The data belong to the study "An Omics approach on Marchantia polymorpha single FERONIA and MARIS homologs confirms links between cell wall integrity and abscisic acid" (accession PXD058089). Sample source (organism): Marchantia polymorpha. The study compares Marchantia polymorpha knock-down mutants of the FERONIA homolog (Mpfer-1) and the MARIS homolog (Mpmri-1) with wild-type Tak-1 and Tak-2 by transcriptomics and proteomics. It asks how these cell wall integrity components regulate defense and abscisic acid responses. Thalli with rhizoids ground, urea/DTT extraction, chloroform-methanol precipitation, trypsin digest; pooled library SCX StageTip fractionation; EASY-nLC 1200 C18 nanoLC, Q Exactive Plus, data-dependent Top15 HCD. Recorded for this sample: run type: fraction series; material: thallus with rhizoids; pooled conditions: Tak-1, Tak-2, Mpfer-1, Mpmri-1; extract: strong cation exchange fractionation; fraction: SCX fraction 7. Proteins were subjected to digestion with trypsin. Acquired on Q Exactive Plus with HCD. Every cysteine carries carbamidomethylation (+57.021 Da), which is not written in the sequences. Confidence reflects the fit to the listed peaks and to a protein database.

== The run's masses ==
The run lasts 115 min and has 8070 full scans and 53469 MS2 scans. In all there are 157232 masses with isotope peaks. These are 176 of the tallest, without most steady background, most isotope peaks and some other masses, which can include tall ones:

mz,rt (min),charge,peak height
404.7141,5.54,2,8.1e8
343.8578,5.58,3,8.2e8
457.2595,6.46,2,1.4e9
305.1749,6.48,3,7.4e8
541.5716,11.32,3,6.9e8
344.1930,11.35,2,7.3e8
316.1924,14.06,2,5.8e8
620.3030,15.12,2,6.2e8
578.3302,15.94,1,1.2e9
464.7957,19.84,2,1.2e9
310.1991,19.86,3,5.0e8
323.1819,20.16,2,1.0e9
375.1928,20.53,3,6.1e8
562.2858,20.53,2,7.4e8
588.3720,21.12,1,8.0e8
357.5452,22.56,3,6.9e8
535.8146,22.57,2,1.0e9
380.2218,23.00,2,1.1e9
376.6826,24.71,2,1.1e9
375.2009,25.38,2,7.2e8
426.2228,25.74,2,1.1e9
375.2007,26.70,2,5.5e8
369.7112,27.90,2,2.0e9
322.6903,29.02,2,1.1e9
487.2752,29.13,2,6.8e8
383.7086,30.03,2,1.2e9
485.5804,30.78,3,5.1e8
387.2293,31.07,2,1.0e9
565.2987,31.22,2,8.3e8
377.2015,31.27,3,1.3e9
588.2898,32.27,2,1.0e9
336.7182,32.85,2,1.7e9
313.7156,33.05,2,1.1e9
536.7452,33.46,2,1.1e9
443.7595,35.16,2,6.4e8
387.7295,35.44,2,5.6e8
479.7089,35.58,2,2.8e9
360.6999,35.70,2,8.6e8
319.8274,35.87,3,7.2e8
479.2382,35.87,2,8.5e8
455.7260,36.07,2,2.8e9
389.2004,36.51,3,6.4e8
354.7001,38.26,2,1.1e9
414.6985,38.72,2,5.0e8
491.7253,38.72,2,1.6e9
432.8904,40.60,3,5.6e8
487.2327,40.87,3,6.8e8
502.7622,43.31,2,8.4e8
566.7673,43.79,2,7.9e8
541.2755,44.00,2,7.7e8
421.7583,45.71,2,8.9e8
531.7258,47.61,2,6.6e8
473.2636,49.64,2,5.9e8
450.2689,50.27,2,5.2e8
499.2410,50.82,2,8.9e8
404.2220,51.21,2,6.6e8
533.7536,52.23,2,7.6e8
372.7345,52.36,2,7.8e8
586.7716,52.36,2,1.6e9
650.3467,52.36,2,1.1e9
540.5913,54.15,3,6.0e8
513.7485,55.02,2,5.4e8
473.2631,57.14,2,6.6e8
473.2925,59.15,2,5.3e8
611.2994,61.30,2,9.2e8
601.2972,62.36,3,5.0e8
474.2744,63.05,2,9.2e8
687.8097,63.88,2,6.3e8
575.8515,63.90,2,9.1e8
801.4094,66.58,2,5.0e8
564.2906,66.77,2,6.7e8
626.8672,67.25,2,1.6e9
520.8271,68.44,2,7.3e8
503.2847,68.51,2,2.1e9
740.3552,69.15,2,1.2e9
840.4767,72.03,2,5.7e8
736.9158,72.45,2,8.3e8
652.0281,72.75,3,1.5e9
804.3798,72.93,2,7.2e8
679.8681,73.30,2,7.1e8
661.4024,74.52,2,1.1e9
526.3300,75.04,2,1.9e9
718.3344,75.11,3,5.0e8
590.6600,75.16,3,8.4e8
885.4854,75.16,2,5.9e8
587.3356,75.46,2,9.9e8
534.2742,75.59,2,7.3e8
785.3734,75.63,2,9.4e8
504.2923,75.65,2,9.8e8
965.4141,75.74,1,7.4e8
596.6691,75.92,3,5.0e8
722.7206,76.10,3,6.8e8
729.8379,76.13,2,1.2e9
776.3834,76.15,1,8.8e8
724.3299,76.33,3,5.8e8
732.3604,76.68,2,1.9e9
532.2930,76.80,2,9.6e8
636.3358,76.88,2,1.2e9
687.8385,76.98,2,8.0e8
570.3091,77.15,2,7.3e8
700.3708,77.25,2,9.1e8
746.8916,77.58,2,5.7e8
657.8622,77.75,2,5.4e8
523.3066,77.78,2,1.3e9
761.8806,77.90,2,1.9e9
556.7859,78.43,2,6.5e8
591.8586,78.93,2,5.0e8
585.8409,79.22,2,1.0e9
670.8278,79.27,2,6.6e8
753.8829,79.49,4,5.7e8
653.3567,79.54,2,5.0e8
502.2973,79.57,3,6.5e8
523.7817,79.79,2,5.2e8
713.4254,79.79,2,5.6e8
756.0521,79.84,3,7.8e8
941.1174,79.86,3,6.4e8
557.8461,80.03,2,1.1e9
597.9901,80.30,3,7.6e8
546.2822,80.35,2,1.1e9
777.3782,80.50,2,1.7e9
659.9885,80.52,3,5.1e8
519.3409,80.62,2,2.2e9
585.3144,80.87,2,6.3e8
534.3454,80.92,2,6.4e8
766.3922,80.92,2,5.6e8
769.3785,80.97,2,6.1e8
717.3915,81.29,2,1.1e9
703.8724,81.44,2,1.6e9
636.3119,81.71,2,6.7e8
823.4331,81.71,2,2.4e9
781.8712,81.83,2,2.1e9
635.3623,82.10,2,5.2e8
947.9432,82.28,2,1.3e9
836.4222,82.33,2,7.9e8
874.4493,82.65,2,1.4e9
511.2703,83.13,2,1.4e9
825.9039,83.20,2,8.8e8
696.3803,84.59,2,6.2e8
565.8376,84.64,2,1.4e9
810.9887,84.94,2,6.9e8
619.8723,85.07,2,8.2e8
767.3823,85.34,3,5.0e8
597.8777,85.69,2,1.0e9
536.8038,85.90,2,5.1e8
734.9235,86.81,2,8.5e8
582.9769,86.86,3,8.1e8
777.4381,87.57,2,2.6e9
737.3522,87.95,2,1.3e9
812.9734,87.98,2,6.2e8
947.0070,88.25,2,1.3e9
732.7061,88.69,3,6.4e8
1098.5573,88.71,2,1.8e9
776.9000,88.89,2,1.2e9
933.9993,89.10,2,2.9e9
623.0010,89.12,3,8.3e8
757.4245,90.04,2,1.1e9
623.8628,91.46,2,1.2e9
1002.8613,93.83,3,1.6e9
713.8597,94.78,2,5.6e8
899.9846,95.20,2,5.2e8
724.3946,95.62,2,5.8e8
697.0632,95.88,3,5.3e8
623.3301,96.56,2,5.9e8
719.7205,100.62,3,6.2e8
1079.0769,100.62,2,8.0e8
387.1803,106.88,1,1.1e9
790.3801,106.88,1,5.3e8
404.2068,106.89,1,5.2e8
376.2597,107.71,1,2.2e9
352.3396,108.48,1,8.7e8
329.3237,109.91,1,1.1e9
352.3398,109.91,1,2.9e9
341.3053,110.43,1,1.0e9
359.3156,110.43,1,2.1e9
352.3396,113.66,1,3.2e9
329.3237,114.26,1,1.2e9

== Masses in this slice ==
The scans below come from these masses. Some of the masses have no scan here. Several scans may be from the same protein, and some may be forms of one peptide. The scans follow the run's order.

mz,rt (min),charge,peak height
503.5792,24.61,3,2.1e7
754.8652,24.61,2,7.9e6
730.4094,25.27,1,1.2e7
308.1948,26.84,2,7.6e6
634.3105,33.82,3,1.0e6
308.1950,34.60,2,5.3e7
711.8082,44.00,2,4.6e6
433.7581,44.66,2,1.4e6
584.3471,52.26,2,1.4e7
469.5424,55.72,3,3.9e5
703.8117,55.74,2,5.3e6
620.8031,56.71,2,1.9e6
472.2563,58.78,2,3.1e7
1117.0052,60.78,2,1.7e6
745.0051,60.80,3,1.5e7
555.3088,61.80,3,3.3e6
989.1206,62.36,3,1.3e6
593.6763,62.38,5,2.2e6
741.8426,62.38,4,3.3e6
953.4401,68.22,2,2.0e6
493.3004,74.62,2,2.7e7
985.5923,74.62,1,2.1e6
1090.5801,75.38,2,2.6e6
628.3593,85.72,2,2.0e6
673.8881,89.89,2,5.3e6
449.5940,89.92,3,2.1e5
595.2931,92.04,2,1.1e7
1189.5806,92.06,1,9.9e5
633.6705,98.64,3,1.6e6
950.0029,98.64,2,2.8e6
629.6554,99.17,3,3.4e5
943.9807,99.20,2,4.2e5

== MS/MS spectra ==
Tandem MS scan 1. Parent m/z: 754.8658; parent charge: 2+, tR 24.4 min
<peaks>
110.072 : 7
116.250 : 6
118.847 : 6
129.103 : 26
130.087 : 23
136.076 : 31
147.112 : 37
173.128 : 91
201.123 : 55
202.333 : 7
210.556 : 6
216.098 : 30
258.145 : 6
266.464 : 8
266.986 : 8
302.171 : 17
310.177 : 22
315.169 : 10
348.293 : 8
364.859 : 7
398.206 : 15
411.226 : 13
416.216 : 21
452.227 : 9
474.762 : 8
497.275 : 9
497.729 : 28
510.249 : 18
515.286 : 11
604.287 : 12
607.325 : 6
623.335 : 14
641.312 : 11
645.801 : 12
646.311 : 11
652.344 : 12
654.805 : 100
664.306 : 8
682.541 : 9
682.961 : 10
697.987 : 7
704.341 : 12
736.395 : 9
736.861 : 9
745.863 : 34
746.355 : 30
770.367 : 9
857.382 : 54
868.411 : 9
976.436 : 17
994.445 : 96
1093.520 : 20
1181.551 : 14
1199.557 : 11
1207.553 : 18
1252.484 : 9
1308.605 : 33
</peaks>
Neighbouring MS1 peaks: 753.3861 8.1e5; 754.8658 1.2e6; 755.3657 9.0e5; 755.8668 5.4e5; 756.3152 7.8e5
Possible peptides:
1. TVTNVHSETETYK, probability 99%
Source protein: Subtilisin-like protease SBT2.5 (AXG93_4542s1220, A0A176W233)
Ions assigned: 110.072 immonium H, 129.103 y1-18, 130.087 y1-17, 136.076 immonium Y, 147.112 y1, 173.128 a2, 201.123 b2, 216.098 int TN, 302.171 b3, 310.177 y2, 315.169 int VTN, 398.206 b4-18, 411.226 y3, 416.216 b4, 452.227 int TNVH, 497.275 b5-18, 497.729 y8^2, 515.286 b5, 604.287 y10^2, 641.312 y5, 645.801 y11-18^2, 652.344 b6, 654.805 y11^2, 704.341 y12^2, 745.863 precursor-18^2, 746.355 precursor-17^2, 770.367 y6, 857.382 y7, 868.411 b8, 976.436 y8-18, 994.445 y8, 1093.520 y9, 1181.551 b11-18, 1199.557 b11, 1207.553 y10, 1308.605 y11

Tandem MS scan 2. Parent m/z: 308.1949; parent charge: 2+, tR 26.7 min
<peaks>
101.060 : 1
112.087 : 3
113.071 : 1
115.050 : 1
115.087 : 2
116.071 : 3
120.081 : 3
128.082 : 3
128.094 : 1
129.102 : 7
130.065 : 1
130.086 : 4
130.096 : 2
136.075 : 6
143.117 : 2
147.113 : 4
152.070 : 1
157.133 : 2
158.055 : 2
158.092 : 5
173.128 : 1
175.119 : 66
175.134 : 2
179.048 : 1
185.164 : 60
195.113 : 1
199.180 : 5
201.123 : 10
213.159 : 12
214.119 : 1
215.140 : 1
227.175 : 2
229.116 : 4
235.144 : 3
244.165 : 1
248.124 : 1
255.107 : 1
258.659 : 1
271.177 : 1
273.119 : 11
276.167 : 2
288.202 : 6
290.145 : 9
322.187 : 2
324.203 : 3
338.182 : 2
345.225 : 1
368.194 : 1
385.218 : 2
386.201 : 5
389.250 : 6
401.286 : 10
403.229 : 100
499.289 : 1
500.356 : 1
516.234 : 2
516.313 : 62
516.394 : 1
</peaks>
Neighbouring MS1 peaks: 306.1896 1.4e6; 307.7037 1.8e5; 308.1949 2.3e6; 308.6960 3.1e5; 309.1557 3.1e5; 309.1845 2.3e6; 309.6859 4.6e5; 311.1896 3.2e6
Possible peptides: unknown

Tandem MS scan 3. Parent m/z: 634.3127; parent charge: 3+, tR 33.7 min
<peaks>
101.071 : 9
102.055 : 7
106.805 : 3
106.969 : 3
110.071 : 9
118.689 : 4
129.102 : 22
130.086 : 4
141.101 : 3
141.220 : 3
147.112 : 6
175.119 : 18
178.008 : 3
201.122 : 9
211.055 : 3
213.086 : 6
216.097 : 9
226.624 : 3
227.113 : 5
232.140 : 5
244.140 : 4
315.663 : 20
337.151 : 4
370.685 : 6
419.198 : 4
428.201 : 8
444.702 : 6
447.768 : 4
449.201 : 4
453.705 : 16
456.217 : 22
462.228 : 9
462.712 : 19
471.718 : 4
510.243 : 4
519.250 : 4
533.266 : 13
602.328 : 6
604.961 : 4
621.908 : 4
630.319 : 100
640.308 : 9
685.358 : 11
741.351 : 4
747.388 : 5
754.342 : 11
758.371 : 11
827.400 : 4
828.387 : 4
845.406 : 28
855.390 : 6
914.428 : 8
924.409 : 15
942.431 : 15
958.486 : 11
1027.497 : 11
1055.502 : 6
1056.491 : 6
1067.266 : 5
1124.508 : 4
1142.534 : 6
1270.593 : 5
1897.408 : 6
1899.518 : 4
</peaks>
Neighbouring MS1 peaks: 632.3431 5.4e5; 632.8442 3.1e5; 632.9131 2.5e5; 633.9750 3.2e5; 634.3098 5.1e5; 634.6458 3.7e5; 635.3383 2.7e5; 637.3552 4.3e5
Possible peptides: unassigned

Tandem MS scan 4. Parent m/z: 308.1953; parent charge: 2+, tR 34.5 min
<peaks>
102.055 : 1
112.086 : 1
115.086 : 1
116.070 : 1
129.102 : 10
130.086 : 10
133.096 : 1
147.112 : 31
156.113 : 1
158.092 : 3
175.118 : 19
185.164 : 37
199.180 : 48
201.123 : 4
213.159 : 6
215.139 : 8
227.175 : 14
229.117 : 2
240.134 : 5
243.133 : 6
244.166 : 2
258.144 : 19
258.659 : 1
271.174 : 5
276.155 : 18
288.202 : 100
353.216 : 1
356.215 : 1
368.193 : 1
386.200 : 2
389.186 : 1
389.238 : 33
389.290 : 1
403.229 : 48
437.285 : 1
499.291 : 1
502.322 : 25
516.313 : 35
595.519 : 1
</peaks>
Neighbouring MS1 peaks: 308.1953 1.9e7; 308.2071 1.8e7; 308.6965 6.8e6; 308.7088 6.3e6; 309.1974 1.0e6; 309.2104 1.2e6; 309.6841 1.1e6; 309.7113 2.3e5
Possible peptides:
1. VIGAAGK, probability 40%
Source protein: F-box domain-containing protein (Mp_7g15500, A0AAF6BZZ3), if the peptide is right
Ions assigned: 129.102 y1-18, 130.086 y1-17, 147.112 y1, 185.164 a2, 213.159 b2, 258.144 y3-17, 258.659 y6^2, 386.200 y5-17, 403.229 y5, 499.291 y6-17, 516.313 y6

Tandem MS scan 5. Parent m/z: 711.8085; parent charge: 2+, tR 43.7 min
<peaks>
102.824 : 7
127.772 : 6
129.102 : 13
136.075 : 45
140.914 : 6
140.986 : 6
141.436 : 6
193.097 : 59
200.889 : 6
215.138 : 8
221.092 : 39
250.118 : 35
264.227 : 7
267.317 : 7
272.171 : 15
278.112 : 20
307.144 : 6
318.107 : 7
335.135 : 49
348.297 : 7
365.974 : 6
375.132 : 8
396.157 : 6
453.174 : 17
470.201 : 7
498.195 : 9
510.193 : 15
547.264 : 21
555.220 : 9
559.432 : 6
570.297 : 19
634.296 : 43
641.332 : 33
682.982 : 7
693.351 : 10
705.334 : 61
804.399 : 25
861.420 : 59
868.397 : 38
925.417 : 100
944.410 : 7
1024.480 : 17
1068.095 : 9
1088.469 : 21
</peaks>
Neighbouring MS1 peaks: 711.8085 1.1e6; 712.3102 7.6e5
Possible peptides:
1. GYNYGYASGM(+15.99)APR, probability 99%
Source protein: Subtilisin-like protease SBT2.5 (AXG93_4542s1220, A0A176W233)
Ions assigned: 136.075 immonium Y, 193.097 a2, 221.092 b2, 250.118 int YN-28, 272.171 y2, 278.112 int YN, 318.107 b3-17, 335.135 b3, 470.201 a4, 498.195 b4, 547.264 y5, 555.220 b5, 570.297 y6-64, 634.296 y6, 641.332 y7-64, 705.334 y7, 804.399 y8-64, 861.420 y9-64, 868.397 y8, 925.417 y9, 1024.480 y10-64

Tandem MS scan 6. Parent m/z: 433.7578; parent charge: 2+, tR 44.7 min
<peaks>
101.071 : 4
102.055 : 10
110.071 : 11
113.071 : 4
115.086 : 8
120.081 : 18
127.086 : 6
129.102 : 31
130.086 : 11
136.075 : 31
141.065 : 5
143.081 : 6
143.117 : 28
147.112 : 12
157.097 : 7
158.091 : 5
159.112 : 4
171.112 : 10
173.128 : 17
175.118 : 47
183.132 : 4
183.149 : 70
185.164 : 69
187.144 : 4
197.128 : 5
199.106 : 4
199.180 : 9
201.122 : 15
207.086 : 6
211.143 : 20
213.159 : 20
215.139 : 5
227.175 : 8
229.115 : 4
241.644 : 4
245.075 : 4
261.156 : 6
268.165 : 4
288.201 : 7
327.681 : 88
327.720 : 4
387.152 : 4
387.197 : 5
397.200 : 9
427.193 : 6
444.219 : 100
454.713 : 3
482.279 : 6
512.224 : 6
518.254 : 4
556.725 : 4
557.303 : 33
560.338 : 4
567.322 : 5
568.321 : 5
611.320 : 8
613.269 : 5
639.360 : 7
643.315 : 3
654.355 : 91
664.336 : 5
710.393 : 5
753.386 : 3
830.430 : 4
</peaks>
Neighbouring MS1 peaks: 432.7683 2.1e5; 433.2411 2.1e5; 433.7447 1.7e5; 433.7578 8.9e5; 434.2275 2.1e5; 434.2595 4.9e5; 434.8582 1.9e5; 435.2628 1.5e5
Possible peptides:
1. VIPIGPDR, probability 99%
Source protein: Bet v I/Major latex protein domain-containing protein (AXG93_4776s1250, A0A176VTM0)
Ions assigned: 143.117 int IG-28, 158.091 y1-17, 171.112 int IG, 175.118 y1, 183.149 int IP-28, 185.164 a2, 211.143 int IP, 213.159 b2, 268.165 int PIG, 327.681 y6^2, 387.197 y3, 427.193 y4-17, 444.219 y4, 557.303 y5, 654.355 y6

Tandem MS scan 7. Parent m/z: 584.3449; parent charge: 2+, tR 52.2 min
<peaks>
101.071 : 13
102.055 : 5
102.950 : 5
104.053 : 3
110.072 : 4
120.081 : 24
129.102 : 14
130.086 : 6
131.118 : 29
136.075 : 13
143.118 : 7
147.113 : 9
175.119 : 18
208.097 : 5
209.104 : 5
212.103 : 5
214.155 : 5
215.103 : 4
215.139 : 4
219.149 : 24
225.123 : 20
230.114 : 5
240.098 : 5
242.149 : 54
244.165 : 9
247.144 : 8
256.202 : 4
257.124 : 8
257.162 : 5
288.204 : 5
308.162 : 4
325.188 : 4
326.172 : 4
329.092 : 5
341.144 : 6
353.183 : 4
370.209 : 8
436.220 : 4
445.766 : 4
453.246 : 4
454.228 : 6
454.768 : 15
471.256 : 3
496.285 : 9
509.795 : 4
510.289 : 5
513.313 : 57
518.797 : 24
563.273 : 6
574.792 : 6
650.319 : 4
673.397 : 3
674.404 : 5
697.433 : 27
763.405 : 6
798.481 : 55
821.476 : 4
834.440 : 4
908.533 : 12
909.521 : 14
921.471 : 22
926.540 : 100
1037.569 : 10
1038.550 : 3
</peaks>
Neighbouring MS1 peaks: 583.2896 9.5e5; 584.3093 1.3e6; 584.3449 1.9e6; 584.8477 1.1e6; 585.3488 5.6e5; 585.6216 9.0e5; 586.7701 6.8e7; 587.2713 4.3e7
Possible peptides:
1. IQQTLAPQLR, probability 65%
2. IQQTIAPQLR, probability 35%
The sequence fits with Ile and with Leu.
Source protein: C-terminal of Roc (COR) domain-containing protein (Mp_4g13180, A0AAF6B9F7)
Ions assigned (first sequence): 101.071 immonium Q, 175.119 y1, 212.103 int QT-18, 214.155 a2, 215.139 int TL, 225.123 b2-17, 230.114 int QT, 242.149 b2, 257.124 int QQ, 288.204 y2, 353.183 b3-17, 370.209 b3, 453.246 b4-18, 454.228 b4-17, 454.768 y8-18^2, 471.256 b4, 496.285 y4-17, 513.313 y4, 518.797 y9-18^2, 697.433 y6, 798.481 y7, 908.533 y8-18, 909.521 y8-17, 926.540 y8, 1037.569 y9-17

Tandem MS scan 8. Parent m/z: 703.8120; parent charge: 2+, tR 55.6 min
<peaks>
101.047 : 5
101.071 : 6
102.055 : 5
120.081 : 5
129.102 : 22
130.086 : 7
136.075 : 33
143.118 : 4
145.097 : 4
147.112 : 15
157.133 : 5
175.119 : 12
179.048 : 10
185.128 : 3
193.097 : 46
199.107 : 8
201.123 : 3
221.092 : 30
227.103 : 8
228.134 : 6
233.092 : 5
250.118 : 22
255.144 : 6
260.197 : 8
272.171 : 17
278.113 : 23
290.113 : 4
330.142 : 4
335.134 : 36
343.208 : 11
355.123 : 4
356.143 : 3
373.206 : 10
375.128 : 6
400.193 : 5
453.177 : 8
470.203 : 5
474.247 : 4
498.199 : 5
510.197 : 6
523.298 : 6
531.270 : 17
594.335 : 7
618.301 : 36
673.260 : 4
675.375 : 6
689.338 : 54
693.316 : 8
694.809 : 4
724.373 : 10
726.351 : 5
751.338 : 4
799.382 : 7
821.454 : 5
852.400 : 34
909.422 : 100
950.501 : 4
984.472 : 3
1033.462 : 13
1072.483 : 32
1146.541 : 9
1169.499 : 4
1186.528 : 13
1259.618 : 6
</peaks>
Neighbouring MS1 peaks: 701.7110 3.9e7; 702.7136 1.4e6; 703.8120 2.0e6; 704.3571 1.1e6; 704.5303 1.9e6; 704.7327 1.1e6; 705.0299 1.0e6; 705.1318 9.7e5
Against scan 5, this peptide measures about 15.99 Da lighter. Shared peaks include scan 5's b2, b3, b4 and y2. Shifted by that mass: scan 5's y5 to 531.270, y6 to 618.301, y7 to 689.338, y8 to 852.400, y9 to 909.422.
Possible peptides:
1. GYNYGYASGMAPR, probability 99%
Source protein: Subtilisin-like protease SBT2.5 (AXG93_4542s1220, A0A176W233)
Ions assigned: 136.075 immonium Y, 175.119 y1, 193.097 a2, 221.092 b2, 250.118 int YN-28, 255.144 y2-17, 272.171 y2, 278.113 int YN, 335.134 b3, 343.208 y3, 470.203 a4, 474.247 y4, 498.199 b4, 531.270 y5, 618.301 y6, 689.338 y7, 694.809 precursor-18^2, 852.400 y8, 909.422 y9, 1072.483 y10, 1169.499 y11-17, 1186.528 y11

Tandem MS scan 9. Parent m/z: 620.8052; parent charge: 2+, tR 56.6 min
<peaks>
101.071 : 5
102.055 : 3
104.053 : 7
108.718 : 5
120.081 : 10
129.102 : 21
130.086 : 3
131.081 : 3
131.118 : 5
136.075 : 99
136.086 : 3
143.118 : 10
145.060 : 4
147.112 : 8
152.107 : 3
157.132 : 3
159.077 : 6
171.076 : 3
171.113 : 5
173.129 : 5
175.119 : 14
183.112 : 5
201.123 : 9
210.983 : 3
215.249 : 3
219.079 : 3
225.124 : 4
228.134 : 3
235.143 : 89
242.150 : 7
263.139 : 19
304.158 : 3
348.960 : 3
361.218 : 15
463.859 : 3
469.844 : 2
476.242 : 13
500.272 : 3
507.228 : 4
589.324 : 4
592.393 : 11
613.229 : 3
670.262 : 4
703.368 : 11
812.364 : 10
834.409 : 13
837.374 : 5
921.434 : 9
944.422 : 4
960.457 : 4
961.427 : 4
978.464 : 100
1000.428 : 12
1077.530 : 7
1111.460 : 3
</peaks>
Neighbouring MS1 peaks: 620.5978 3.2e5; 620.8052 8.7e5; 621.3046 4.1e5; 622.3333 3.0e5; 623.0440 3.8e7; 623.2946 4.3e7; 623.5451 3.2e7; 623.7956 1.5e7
Possible peptides:
1. YVGSMNIDSVR, probability 99%
Source protein: Phosphatidic acid phosphatase type 2/haloperoxidase domain-containing protein (AXG93_2619s1010, A0A176VMI8)
Ions assigned: 104.053 immonium M, 136.075 immonium Y, 145.060 int GS, 175.119 y1, 219.079 int SM, 228.134 int NI, 235.143 a2, 263.139 b2, 361.218 y3, 476.242 y4, 589.324 y5, 703.368 y6, 834.409 y7, 921.434 y8, 960.457 y9-18, 961.427 y9-17, 978.464 y9, 1077.530 y10

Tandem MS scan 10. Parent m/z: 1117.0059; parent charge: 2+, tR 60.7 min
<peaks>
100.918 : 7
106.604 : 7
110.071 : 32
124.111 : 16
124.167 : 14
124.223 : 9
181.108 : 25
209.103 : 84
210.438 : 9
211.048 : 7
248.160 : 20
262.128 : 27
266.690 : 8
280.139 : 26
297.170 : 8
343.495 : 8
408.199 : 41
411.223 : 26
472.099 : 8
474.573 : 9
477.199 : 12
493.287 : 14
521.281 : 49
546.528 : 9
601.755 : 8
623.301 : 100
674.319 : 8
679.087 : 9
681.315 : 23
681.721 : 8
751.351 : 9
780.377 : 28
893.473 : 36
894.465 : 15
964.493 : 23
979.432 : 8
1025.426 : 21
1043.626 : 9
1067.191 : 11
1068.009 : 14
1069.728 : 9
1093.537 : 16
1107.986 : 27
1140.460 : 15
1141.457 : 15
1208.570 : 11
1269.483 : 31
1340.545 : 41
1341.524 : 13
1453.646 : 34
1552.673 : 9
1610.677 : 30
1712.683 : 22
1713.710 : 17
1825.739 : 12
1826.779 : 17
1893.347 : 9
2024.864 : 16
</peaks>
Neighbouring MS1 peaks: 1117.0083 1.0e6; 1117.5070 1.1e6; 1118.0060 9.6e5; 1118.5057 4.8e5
Possible peptides:
1. HAAQLCVLAEDCNQPDYTK, probability 99%
Source protein: 40S ribosomal protein S12 (AXG93_1713s1080, A0A176VQY8)
Ions assigned: 110.071 immonium H, 181.108 a2, 209.103 b2, 248.160 y2, 262.128 b3-18, 280.139 b3, 408.199 b4, 411.223 y3, 477.199 int PDYT, 493.287 a5, 521.281 b5, 623.301 y5, 681.315 b6, 751.351 y6, 780.377 b7, 893.473 b8, 964.493 b9, 1025.426 y8, 1093.537 b10, 1107.986 precursor-18^2, 1140.460 y9, 1141.457 y9 M+1, 1208.570 b11, 1269.483 y10, 1340.545 y11, 1453.646 y12, 1552.673 y13, 1610.677 b14

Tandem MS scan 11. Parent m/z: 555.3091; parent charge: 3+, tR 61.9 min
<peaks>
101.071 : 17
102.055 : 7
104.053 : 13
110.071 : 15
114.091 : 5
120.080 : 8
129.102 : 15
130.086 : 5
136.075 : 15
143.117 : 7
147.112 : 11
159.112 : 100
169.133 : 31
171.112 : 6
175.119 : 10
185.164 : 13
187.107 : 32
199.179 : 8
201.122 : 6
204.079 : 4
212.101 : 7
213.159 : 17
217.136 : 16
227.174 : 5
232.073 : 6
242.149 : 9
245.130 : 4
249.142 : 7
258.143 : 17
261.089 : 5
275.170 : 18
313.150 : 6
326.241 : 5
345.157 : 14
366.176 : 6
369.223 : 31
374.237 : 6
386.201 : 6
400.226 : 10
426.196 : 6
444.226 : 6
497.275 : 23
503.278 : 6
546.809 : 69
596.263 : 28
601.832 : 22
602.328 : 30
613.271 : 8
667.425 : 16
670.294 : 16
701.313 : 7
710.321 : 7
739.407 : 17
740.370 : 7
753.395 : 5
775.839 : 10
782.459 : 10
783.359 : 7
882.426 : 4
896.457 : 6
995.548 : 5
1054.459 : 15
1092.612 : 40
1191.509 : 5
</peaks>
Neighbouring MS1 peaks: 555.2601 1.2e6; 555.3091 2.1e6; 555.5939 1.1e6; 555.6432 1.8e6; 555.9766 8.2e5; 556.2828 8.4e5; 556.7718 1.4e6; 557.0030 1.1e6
Possible peptides:
1. SVSGLQPNVDGIKPPR, probability 90%
Source protein: Rhodanese domain-containing protein (AXG93_4295s1340, A0A176WAV0)
Ions assigned: 101.071 immonium Q, 143.117 int GL-28, 159.112 a2, 171.112 int GL, 175.119 y1, 187.107 b2, 212.101 int PN, 242.149 int LQ, 258.143 int SGL, 313.150 b4-18, 369.223 y3, 386.201 int SGLQ, 426.196 int PNVD, 546.809 y10^2, 601.832 y11-18^2, 602.328 y11-17^2, 667.425 y6, 739.407 y14^2, 1092.612 y10
Likely interfering peptide: LMEVHGDYSEEVGAK/3 at m/z 555.26, with 147.112 y1, 245.130 b2, 275.170 y3, 374.237 y4, 503.278 y5, 1054.459 y10

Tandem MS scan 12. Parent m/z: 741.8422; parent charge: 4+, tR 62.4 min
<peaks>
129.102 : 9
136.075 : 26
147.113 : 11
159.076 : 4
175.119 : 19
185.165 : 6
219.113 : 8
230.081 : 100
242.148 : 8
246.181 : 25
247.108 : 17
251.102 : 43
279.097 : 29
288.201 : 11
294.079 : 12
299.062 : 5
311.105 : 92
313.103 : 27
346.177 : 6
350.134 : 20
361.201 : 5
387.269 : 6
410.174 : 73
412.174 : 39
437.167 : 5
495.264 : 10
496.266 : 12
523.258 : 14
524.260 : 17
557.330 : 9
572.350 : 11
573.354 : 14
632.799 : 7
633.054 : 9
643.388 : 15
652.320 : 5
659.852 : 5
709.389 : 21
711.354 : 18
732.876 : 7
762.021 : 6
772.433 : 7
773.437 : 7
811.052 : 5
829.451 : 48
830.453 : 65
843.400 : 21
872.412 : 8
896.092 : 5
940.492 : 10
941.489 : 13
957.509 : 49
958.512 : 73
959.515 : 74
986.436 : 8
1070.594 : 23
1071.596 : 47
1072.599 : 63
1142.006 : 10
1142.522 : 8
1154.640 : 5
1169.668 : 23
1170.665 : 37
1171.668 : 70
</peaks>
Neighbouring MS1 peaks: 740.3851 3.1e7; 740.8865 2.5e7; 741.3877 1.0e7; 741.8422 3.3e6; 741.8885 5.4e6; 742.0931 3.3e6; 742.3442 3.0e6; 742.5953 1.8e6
Possible peptides:
1. DYASPFDADGHGSHTAATAAGNHGVPVDVK, probability 90%
Source protein: Subtilisin-like protease SBT2.5 (AXG93_4542s1220, A0A176W233)
Ions assigned: 129.102 y1-18, 136.075 immonium Y, 147.113 y1, 246.181 y2, 251.102 a2, 279.097 b2, 350.134 b3, 437.167 b4, 557.330 y5, 762.021 y24^3, 811.052 y25^3, 843.400 y26^3, 872.412 y27^3, 896.092 y28^3
Likely interfering peptide: YM(+15.99)VIQGEAGQVIR/2 at m/z 740.38, with 175.119 y1, 288.201 y2, 311.105 b2, 387.269 y3, 410.174 b3, 523.258 b4, 572.350 y5, 643.388 y6, 772.433 y7, 829.451 y8, 957.509 y9, 1070.594 y10, 1169.668 y11

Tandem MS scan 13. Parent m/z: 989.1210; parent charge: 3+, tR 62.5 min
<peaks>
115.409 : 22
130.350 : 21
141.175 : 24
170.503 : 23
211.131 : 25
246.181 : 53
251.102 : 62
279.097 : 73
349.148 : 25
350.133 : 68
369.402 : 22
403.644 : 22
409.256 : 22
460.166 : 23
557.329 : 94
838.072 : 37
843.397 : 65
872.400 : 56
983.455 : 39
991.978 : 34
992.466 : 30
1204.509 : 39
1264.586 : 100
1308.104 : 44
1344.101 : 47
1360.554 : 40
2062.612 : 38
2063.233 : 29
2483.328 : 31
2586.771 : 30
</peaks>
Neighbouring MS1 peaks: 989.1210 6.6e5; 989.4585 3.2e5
Possible peptides:
1. DYASPFDADGHGSHTAATAAGNHGVPVDVK isolated at M+1, probability 60%
Source protein: Subtilisin-like protease SBT2.5 (AXG93_4542s1220, A0A176W233), if the peptide is right
Ions assigned: 246.181 y2, 251.102 a2, 279.097 b2, 350.133 b3, 557.329 y5, 983.455 y21-17^2, 991.978 y21^2, 1204.509 b25^2, 1264.586 y26^2, 1308.104 y27^2

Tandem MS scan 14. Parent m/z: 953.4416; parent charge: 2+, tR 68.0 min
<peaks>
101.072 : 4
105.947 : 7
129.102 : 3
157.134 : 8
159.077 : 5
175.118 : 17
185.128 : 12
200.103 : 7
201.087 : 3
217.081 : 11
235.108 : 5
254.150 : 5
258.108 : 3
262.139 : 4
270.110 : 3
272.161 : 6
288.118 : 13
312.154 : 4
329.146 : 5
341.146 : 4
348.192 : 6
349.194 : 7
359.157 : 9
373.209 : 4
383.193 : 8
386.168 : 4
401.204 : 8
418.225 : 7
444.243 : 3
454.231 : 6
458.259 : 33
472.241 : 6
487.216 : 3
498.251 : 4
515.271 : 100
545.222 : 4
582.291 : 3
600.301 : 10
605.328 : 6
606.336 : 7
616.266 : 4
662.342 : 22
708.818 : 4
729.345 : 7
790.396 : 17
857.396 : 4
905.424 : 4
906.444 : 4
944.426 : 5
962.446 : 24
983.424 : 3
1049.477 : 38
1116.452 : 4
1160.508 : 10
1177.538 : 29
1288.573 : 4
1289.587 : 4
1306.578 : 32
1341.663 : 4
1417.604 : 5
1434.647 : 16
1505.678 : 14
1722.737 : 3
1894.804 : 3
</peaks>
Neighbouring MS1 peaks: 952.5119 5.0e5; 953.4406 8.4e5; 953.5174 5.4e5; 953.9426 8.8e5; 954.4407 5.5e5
Possible peptides:
1. LASEAQEQSGDQFPGWR, probability 99%
Source protein: AB hydrolase-1 domain-containing protein (AXG93_3569s1140, A0A176WHT0)
Ions assigned: 101.072 immonium Q, 157.134 a2, 159.077 int AS, 175.118 y1, 185.128 b2, 200.103 int AQ, 201.087 int EA, 217.081 int SE, 254.150 b3-18, 258.108 int QE, 270.110 int ASE-18, 272.161 b3, 288.118 int ASE, 329.146 int EAQ, 359.157 int ASEA, 373.209 a4, 383.193 b4-18, 386.168 int QEQ, 401.204 b4, 418.225 y3, 444.243 a5, 454.231 b5-18, 472.241 b5, 498.251 y4-17, 515.271 y4, 582.291 b6-18, 600.301 b6, 662.342 y5, 708.818 y12-18^2, 729.345 b7, 790.396 y6, 857.396 b8, 905.424 y7, 944.426 b9, 962.446 y8, 1049.477 y9, 1160.508 y10-17, 1177.538 y10, 1288.573 y11-18, 1289.587 y11-18 M+1, 1306.578 y11, 1417.604 y12-17, 1434.647 y12, 1505.678 y13

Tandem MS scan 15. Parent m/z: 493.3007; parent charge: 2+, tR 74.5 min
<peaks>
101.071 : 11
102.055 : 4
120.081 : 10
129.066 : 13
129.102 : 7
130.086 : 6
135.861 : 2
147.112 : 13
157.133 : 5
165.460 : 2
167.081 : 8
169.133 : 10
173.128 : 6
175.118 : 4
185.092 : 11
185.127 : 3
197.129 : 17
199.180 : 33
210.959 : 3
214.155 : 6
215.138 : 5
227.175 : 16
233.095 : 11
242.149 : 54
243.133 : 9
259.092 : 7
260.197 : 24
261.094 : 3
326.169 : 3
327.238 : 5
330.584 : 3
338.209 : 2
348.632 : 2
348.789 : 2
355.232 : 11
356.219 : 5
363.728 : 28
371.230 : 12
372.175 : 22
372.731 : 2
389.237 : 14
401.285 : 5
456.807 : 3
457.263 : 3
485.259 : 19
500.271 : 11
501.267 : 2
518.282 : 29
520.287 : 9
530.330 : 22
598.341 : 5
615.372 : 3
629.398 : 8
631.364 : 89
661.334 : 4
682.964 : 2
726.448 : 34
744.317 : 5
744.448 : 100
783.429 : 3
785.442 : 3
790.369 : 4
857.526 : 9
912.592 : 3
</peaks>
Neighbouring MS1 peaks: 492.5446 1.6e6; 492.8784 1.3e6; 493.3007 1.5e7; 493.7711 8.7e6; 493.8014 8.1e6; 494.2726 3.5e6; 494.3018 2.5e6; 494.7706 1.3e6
Possible peptides:
1. GAILIEELK, probability 99%
Source protein: C-terminal of Roc (COR) domain-containing protein (Mp_4g13180, A0AAF6B9F7)
Ions assigned: 101.071 a2, 102.055 immonium E, 129.066 b2, 129.102 y1-18, 130.086 y1-17, 147.112 y1, 157.133 int AI-28, 185.127 int AI, 199.180 int IL-28, 214.155 a3, 215.138 int IE-28, 227.175 int IL, 242.149 b3, 243.133 int IE, 259.092 int EE, 260.197 y2, 327.238 a4, 338.209 int LIE-18, 355.232 b4, 356.219 int LIE, 371.230 y3-18, 372.175 int IEE, 372.731 y6^2, 389.237 y3, 485.259 int LIEE, 500.271 y4-18, 518.282 y4, 631.364 y5, 744.448 y6, 857.526 y7
Likely interfering peptide: EMPVELLR/2 at m/z 493.77, with 175.118 y1, 401.285 y3, 530.330 y4, 629.398 y5, 726.448 y6

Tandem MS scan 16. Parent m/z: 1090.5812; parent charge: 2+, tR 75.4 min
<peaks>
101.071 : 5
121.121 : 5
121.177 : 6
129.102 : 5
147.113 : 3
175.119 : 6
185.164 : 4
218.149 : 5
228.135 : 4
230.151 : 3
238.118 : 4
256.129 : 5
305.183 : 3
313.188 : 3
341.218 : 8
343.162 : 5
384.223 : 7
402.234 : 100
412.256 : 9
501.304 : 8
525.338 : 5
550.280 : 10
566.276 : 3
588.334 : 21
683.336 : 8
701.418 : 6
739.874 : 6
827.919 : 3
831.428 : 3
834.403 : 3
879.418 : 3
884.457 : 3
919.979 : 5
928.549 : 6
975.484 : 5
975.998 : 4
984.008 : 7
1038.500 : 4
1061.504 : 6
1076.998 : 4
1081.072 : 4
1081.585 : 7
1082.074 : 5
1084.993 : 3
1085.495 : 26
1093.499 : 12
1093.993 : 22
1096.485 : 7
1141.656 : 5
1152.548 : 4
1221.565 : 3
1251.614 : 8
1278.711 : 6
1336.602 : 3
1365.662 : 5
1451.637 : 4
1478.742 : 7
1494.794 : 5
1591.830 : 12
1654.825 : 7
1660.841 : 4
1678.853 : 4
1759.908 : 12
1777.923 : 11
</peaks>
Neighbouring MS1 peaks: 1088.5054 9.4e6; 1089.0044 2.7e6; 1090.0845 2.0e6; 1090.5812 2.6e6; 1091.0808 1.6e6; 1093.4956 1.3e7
Possible peptides:
1. LVQALCSEHNVNLISVPSAK isolated at M+1, probability 99%
Source protein: 40S ribosomal protein S12 (AXG93_1713s1080, A0A176VQY8)
Ions assigned: 101.071 immonium Q, 129.102 y1-18, 147.113 y1, 185.164 a2, 218.149 y2, 228.135 int VQ, 238.118 int PSA-18, 256.129 int PSA, 305.183 y3, 313.188 int QAL, 341.218 b3, 384.223 y4-18, 402.234 y4, 412.256 b4, 501.304 y5, 525.338 b5, 588.334 y6, 683.336 b12^2, 701.418 y7, 739.874 b13^2, 827.919 y15^2, 831.428 b15-17^2, 884.457 y16^2, 919.979 y17^2, 928.549 y9, 975.484 y18-17^2, 984.008 y18^2, 1038.500 b9, 1081.072 precursor-18^2, 1141.656 y11, 1152.548 b10, 1251.614 b11, 1278.711 y12, 1365.662 b12, 1478.742 b13, 1494.794 y14, 1591.830 b14, 1654.825 y15, 1660.841 b15-18, 1678.853 b15, 1759.908 b16-18, 1777.923 b16

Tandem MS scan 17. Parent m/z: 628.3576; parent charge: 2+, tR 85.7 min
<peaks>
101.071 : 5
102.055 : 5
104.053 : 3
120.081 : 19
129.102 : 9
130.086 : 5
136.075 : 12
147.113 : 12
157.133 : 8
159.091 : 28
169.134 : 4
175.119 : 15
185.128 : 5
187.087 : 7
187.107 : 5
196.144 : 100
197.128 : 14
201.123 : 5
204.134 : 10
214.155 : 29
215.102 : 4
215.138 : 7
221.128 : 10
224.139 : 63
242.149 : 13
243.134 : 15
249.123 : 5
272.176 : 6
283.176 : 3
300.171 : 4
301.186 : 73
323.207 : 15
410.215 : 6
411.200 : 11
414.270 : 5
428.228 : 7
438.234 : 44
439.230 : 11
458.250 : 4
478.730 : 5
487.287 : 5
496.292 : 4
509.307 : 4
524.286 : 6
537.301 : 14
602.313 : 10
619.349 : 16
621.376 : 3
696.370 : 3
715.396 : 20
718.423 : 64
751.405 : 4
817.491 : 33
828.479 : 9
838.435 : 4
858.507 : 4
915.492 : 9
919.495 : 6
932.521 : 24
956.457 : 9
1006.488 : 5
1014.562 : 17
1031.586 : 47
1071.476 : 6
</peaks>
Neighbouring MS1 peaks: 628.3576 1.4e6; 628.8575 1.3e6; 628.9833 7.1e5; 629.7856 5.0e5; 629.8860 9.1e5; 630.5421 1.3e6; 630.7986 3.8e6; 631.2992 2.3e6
Possible peptides:
1. QLWILDSVPGK, probability 99%
Source protein: AB hydrolase-1 domain-containing protein (AXG93_3569s1140, A0A176WHT0)
Ions assigned: 101.071 a1, 129.102 y1-18, 130.086 y1-17, 147.113 y1, 159.091 immonium W, 187.107 y2-17, 204.134 y2, 214.155 a2, 224.139 b2-18, 242.149 b2, 283.176 y3-18, 301.186 y3, 410.215 b3-18, 411.200 b3-17, 428.228 b3, 487.287 y5, 524.286 b4-17, 602.313 y6, 619.349 precursor-18^2, 715.396 y7, 751.405 b6-18, 828.479 y8, 1014.562 y9

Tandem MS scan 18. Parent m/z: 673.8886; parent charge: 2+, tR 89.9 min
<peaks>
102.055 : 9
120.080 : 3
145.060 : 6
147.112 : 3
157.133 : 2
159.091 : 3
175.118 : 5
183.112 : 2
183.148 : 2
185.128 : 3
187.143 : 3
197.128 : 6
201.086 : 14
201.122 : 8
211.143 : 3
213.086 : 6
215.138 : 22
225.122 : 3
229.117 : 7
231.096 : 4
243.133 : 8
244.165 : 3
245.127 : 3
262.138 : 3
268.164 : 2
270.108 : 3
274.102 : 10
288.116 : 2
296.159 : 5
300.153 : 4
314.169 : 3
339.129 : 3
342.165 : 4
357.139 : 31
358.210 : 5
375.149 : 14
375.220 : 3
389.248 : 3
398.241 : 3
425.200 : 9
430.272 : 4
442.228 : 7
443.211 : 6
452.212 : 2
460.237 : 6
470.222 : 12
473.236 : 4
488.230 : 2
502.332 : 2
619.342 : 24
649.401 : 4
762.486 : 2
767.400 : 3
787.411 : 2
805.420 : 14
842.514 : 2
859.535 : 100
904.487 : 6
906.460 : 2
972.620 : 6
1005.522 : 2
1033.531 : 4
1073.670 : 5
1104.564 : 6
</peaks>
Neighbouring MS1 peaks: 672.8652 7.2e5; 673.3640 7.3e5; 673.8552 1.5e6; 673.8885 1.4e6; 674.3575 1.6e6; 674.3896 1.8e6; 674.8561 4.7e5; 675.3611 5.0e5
Possible peptides:
1. SGETIPLFITLR, probability 99%
Source protein: Subtilisin-like protease SBT2.5 (AXG93_4542s1220, A0A176W233)
Ions assigned: 102.055 immonium E, 120.080 immonium F, 145.060 b2, 175.118 y1, 183.148 int IP-28, 187.143 int TI-28, 197.128 int TI-18, 211.143 int IP, 213.086 int ET-18, 215.138 int TI, 231.096 int ET, 270.108 int GET-18, 274.102 b3, 288.116 int GET, 357.139 b4-18, 358.210 int PLF, 375.149 b4, 389.248 y3, 430.272 y7^2, 460.237 a5, 470.222 b5-18, 488.230 b5, 502.332 y4, 649.401 y5, 762.486 y6, 842.514 y7-17, 859.535 y7, 972.620 y8, 1073.670 y9

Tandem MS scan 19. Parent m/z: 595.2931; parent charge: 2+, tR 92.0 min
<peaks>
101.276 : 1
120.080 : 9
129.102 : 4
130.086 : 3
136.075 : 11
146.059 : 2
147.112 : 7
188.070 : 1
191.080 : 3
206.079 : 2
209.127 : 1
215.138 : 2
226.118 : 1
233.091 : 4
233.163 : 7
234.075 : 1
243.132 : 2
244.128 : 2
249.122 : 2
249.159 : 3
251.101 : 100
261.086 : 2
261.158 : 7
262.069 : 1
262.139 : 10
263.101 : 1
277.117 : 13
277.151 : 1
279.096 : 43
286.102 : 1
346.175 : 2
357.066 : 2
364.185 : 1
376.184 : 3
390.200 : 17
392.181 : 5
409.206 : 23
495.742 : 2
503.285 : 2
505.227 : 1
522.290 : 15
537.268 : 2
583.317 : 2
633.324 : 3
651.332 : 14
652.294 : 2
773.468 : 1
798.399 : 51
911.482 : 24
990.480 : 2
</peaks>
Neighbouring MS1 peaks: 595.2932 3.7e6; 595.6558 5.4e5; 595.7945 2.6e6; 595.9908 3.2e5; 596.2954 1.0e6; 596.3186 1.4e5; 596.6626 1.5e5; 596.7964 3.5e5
Possible peptides:
1. DYIFEIFDK, probability 99%
Source protein: C-terminal of Roc (COR) domain-containing protein (Mp_4g13180, A0AAF6B9F7)
Ions assigned: 120.080 immonium F, 129.102 y1-18, 130.086 y1-17, 136.075 immonium Y, 147.112 y1, 215.138 int EI-28, 233.163 int IF-28, 243.132 int EI, 244.128 y2-18, 249.122 int FE-28, 249.159 int YI-28, 251.101 a2, 261.086 b2-18, 261.158 int IF, 262.139 y2, 263.101 int FD, 277.117 int FE, 277.151 int YI, 279.096 b2, 364.185 a3, 376.184 int IFD, 390.200 int IFE, 392.181 b3, 409.206 y3, 503.285 int IFEI, 505.227 int EIFD, 522.290 y4, 537.268 int FEIF, 633.324 y5-18, 651.332 y5, 798.399 y6, 911.482 y7

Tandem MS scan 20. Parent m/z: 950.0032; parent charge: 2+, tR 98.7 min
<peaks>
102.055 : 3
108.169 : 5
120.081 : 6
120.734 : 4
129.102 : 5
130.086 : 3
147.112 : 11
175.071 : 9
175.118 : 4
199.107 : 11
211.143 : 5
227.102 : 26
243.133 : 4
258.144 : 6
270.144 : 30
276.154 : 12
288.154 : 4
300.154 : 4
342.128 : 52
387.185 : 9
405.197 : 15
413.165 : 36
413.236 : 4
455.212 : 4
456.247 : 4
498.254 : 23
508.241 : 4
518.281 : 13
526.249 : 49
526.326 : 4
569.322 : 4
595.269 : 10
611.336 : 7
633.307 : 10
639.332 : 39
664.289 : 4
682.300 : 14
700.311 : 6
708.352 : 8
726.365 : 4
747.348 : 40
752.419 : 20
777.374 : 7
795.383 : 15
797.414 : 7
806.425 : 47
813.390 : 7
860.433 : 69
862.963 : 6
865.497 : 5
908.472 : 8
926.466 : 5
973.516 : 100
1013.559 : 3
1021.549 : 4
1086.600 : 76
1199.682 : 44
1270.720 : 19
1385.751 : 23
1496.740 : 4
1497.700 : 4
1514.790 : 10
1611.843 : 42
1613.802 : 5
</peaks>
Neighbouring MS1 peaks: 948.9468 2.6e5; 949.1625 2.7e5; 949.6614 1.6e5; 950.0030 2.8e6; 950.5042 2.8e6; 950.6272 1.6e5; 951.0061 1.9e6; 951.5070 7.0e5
Possible peptides:
1. SSLPEDALIILNDIEEK, probability 99%
Source protein: Rhodanese domain-containing protein (AXG93_4295s1340, A0A176WAV0)
Ions assigned: 102.055 immonium E, 129.102 y1-18, 130.086 y1-17, 147.112 y1, 175.071 b2, 199.107 int PE-28, 211.143 int LP, 227.102 int PE, 243.133 int IE, 258.144 y2-18, 270.144 b3-18, 276.154 y2, 288.154 b3, 300.154 int DAL, 342.128 int PED, 387.185 y3-18, 405.197 y3, 413.165 int PEDA, 413.236 int DALI, 455.212 int LPED, 456.247 int ILND, 518.281 y4, 526.249 int PEDAL, 633.307 y5, 639.332 int PEDALI, 682.300 b7-18, 700.311 b7, 747.348 y6, 795.383 b8-18, 797.414 y14-18^2, 806.425 y14^2, 813.390 b8, 860.433 y7, 862.963 y15^2, 908.472 b9-18, 973.516 y8, 1021.549 b10-18, 1086.600 y9, 1199.682 y10, 1270.720 y11, 1385.751 y12, 1514.790 y13, 1611.843 y14

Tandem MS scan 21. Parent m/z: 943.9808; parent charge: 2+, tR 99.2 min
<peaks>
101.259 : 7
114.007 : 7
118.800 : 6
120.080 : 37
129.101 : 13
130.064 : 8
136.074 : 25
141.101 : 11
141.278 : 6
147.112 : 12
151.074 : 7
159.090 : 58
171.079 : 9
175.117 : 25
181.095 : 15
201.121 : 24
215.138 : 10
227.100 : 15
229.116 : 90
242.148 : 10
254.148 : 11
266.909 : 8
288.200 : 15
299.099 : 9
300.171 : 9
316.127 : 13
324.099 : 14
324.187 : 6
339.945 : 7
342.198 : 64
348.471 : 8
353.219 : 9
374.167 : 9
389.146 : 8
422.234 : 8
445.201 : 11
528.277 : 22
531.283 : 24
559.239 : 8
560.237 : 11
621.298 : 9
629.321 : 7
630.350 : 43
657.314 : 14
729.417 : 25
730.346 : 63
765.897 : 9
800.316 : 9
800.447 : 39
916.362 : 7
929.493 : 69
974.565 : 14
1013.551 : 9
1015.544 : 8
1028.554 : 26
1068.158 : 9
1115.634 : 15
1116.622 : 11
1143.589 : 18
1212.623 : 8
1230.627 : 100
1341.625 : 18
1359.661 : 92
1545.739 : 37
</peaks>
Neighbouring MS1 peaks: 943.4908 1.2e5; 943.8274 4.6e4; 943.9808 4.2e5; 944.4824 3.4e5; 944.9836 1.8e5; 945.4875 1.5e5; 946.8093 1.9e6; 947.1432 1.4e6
Possible peptides:
1. DLLWESDVEAVVNEIR, probability 99%
Source protein: C-terminal of Roc (COR) domain-containing protein (Mp_4g13180, A0AAF6B9F7)
Ions assigned: 159.090 immonium W, 175.117 y1, 201.121 a2, 229.116 b2, 288.200 y2, 316.127 int WE, 324.187 b3-18, 342.198 b3, 528.277 b4, 531.283 y4, 629.321 a5, 630.350 y5, 657.314 b5, 729.417 y6, 800.447 y7, 929.493 y8, 1028.554 y9, 1143.589 y10, 1230.627 y11, 1359.661 y12, 1545.739 y13

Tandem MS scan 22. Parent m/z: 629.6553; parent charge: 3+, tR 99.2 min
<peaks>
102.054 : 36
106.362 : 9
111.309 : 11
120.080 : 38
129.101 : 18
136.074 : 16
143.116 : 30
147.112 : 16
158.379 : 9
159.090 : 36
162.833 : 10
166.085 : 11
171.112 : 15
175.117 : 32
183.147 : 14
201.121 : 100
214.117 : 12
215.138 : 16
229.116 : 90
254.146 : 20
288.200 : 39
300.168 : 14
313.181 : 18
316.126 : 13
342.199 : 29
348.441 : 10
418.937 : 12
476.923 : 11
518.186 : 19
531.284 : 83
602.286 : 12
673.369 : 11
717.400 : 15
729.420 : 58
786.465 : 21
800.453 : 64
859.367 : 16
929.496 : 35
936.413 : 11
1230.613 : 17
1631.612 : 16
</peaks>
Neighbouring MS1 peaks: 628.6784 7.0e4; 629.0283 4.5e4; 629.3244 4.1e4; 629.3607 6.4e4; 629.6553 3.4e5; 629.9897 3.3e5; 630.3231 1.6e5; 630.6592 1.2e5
The same neutral mass as scan 21, in a different charge state and at about the same time. The peaks in common include scan 21's b3, y1, y2, y4, y6, y7, y8 and y11.
Possible peptides:
1. DLLWESDVEAVVNEIR, probability 99%
Source protein: C-terminal of Roc (COR) domain-containing protein (Mp_4g13180, A0AAF6B9F7)
Ions assigned: 102.054 immonium E, 143.116 int AV-28, 159.090 immonium W, 171.112 int AV, 175.117 y1, 201.121 a2, 214.117 int VN, 229.116 b2, 288.200 y2, 300.168 int LW, 313.181 int VVN, 316.126 int WE, 342.199 b3, 518.186 int WESD, 531.284 y4, 729.420 y6, 800.453 y7, 859.367 b7, 929.496 y8, 1230.613 y11

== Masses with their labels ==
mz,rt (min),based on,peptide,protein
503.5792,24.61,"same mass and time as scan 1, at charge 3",TVTNVHSETETYK,Subtilisin-like protease SBT2.5 (A0A176W233)
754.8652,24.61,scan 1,TVTNVHSETETYK,Subtilisin-like protease SBT2.5 (A0A176W233)
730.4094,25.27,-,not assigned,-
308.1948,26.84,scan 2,not assigned,-
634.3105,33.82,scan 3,not assigned,-
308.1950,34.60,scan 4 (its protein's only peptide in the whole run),VIGAAGK (only a guess),"F-box domain-containing protein (A0AAF6BZZ3), if the peptide is right (rests on one peptide)"
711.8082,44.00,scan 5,GYNYGYASGM(+15.99)APR,Subtilisin-like protease SBT2.5 (A0A176W233)
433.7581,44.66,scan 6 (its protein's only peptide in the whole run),VIPIGPDR,Bet v I/Major latex protein domain-containing protein (A0A176VTM0) (rests on one peptide)
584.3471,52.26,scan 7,IQQTLAPQLR (I or L uncertain),C-terminal of Roc (COR) domain-containing protein (A0AAF6B9F7)
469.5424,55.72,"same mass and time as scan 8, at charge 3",GYNYGYASGMAPR,Subtilisin-like protease SBT2.5 (A0A176W233)
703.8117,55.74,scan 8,GYNYGYASGMAPR,Subtilisin-like protease SBT2.5 (A0A176W233)
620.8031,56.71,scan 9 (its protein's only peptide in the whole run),YVGSMNIDSVR,Phosphatidic acid phosphatase type 2/haloperoxidase domain-containing protein (A0A176VMI8) (rests on one peptide)
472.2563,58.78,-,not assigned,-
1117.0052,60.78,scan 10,HAAQLCVLAEDCNQPDYTK,40S ribosomal protein S12 (A0A176VQY8)
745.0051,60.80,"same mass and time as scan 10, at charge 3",HAAQLCVLAEDCNQPDYTK,40S ribosomal protein S12 (A0A176VQY8)
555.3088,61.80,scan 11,SVSGLQPNVDGIKPPR,Rhodanese domain-containing protein (A0A176WAV0)
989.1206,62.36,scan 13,DYASPFDADGHGSHTAATAAGNHGVPVDVK isolated at M+1 (uncertain),"Subtilisin-like protease SBT2.5 (A0A176W233), if the peptide is right"
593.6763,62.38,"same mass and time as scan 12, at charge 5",DYASPFDADGHGSHTAATAAGNHGVPVDVK,Subtilisin-like protease SBT2.5 (A0A176W233)
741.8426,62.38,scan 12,DYASPFDADGHGSHTAATAAGNHGVPVDVK,Subtilisin-like protease SBT2.5 (A0A176W233)
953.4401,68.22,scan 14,LASEAQEQSGDQFPGWR,AB hydrolase-1 domain-containing protein (A0A176WHT0)
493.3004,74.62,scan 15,GAILIEELK,C-terminal of Roc (COR) domain-containing protein (A0AAF6B9F7)
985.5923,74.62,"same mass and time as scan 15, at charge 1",GAILIEELK,C-terminal of Roc (COR) domain-containing protein (A0AAF6B9F7)
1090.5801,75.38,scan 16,LVQALCSEHNVNLISVPSAK isolated at M+1,40S ribosomal protein S12 (A0A176VQY8)
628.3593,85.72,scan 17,QLWILDSVPGK,AB hydrolase-1 domain-containing protein (A0A176WHT0)
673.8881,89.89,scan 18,SGETIPLFITLR,Subtilisin-like protease SBT2.5 (A0A176W233)
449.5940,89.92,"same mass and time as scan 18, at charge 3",SGETIPLFITLR,Subtilisin-like protease SBT2.5 (A0A176W233)
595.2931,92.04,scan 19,DYIFEIFDK,C-terminal of Roc (COR) domain-containing protein (A0AAF6B9F7)
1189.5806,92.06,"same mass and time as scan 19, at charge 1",DYIFEIFDK,C-terminal of Roc (COR) domain-containing protein (A0AAF6B9F7)
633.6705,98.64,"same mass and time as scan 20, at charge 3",SSLPEDALIILNDIEEK,Rhodanese domain-containing protein (A0A176WAV0)
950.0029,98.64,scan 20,SSLPEDALIILNDIEEK,Rhodanese domain-containing protein (A0A176WAV0)
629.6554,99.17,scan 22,DLLWESDVEAVVNEIR,C-terminal of Roc (COR) domain-containing protein (A0AAF6B9F7)
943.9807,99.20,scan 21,DLLWESDVEAVVNEIR,C-terminal of Roc (COR) domain-containing protein (A0AAF6B9F7)

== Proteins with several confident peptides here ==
- Scans 1, 5, 8, 12 and 18: 4 peptides of Subtilisin-like protease SBT2.5 (AXG93_4542s1220, A0A176W233). These scans cover residues 247-289, 758-770 and 793-804 of its 841 residues. Scan 13 may belong here too.
- Scans 7, 15, 19, 21 and 22: 4 peptides of C-terminal of Roc (COR) domain-containing protein (Mp_4g13180, A0AAF6B9F7). These scans cover residues 722-730, 1074-1082, 1132-1147 and 1401-1410 of its 1452 residues.
- Scans 10 and 16: 2 peptides of 40S ribosomal protein S12 (AXG93_1713s1080, A0A176VQY8). These scans cover residues 60-98 of its 146 residues.
- Scans 11 and 20: 2 peptides of Rhodanese domain-containing protein (AXG93_4295s1340, A0A176WAV0). These scans cover residues 593-608 and 660-676 of its 1037 residues.
- Scans 14 and 17: 2 peptides of AB hydrolase-1 domain-containing protein (AXG93_3569s1140, A0A176WHT0). These scans cover residues 77-93 and 168-178 of its 340 residues.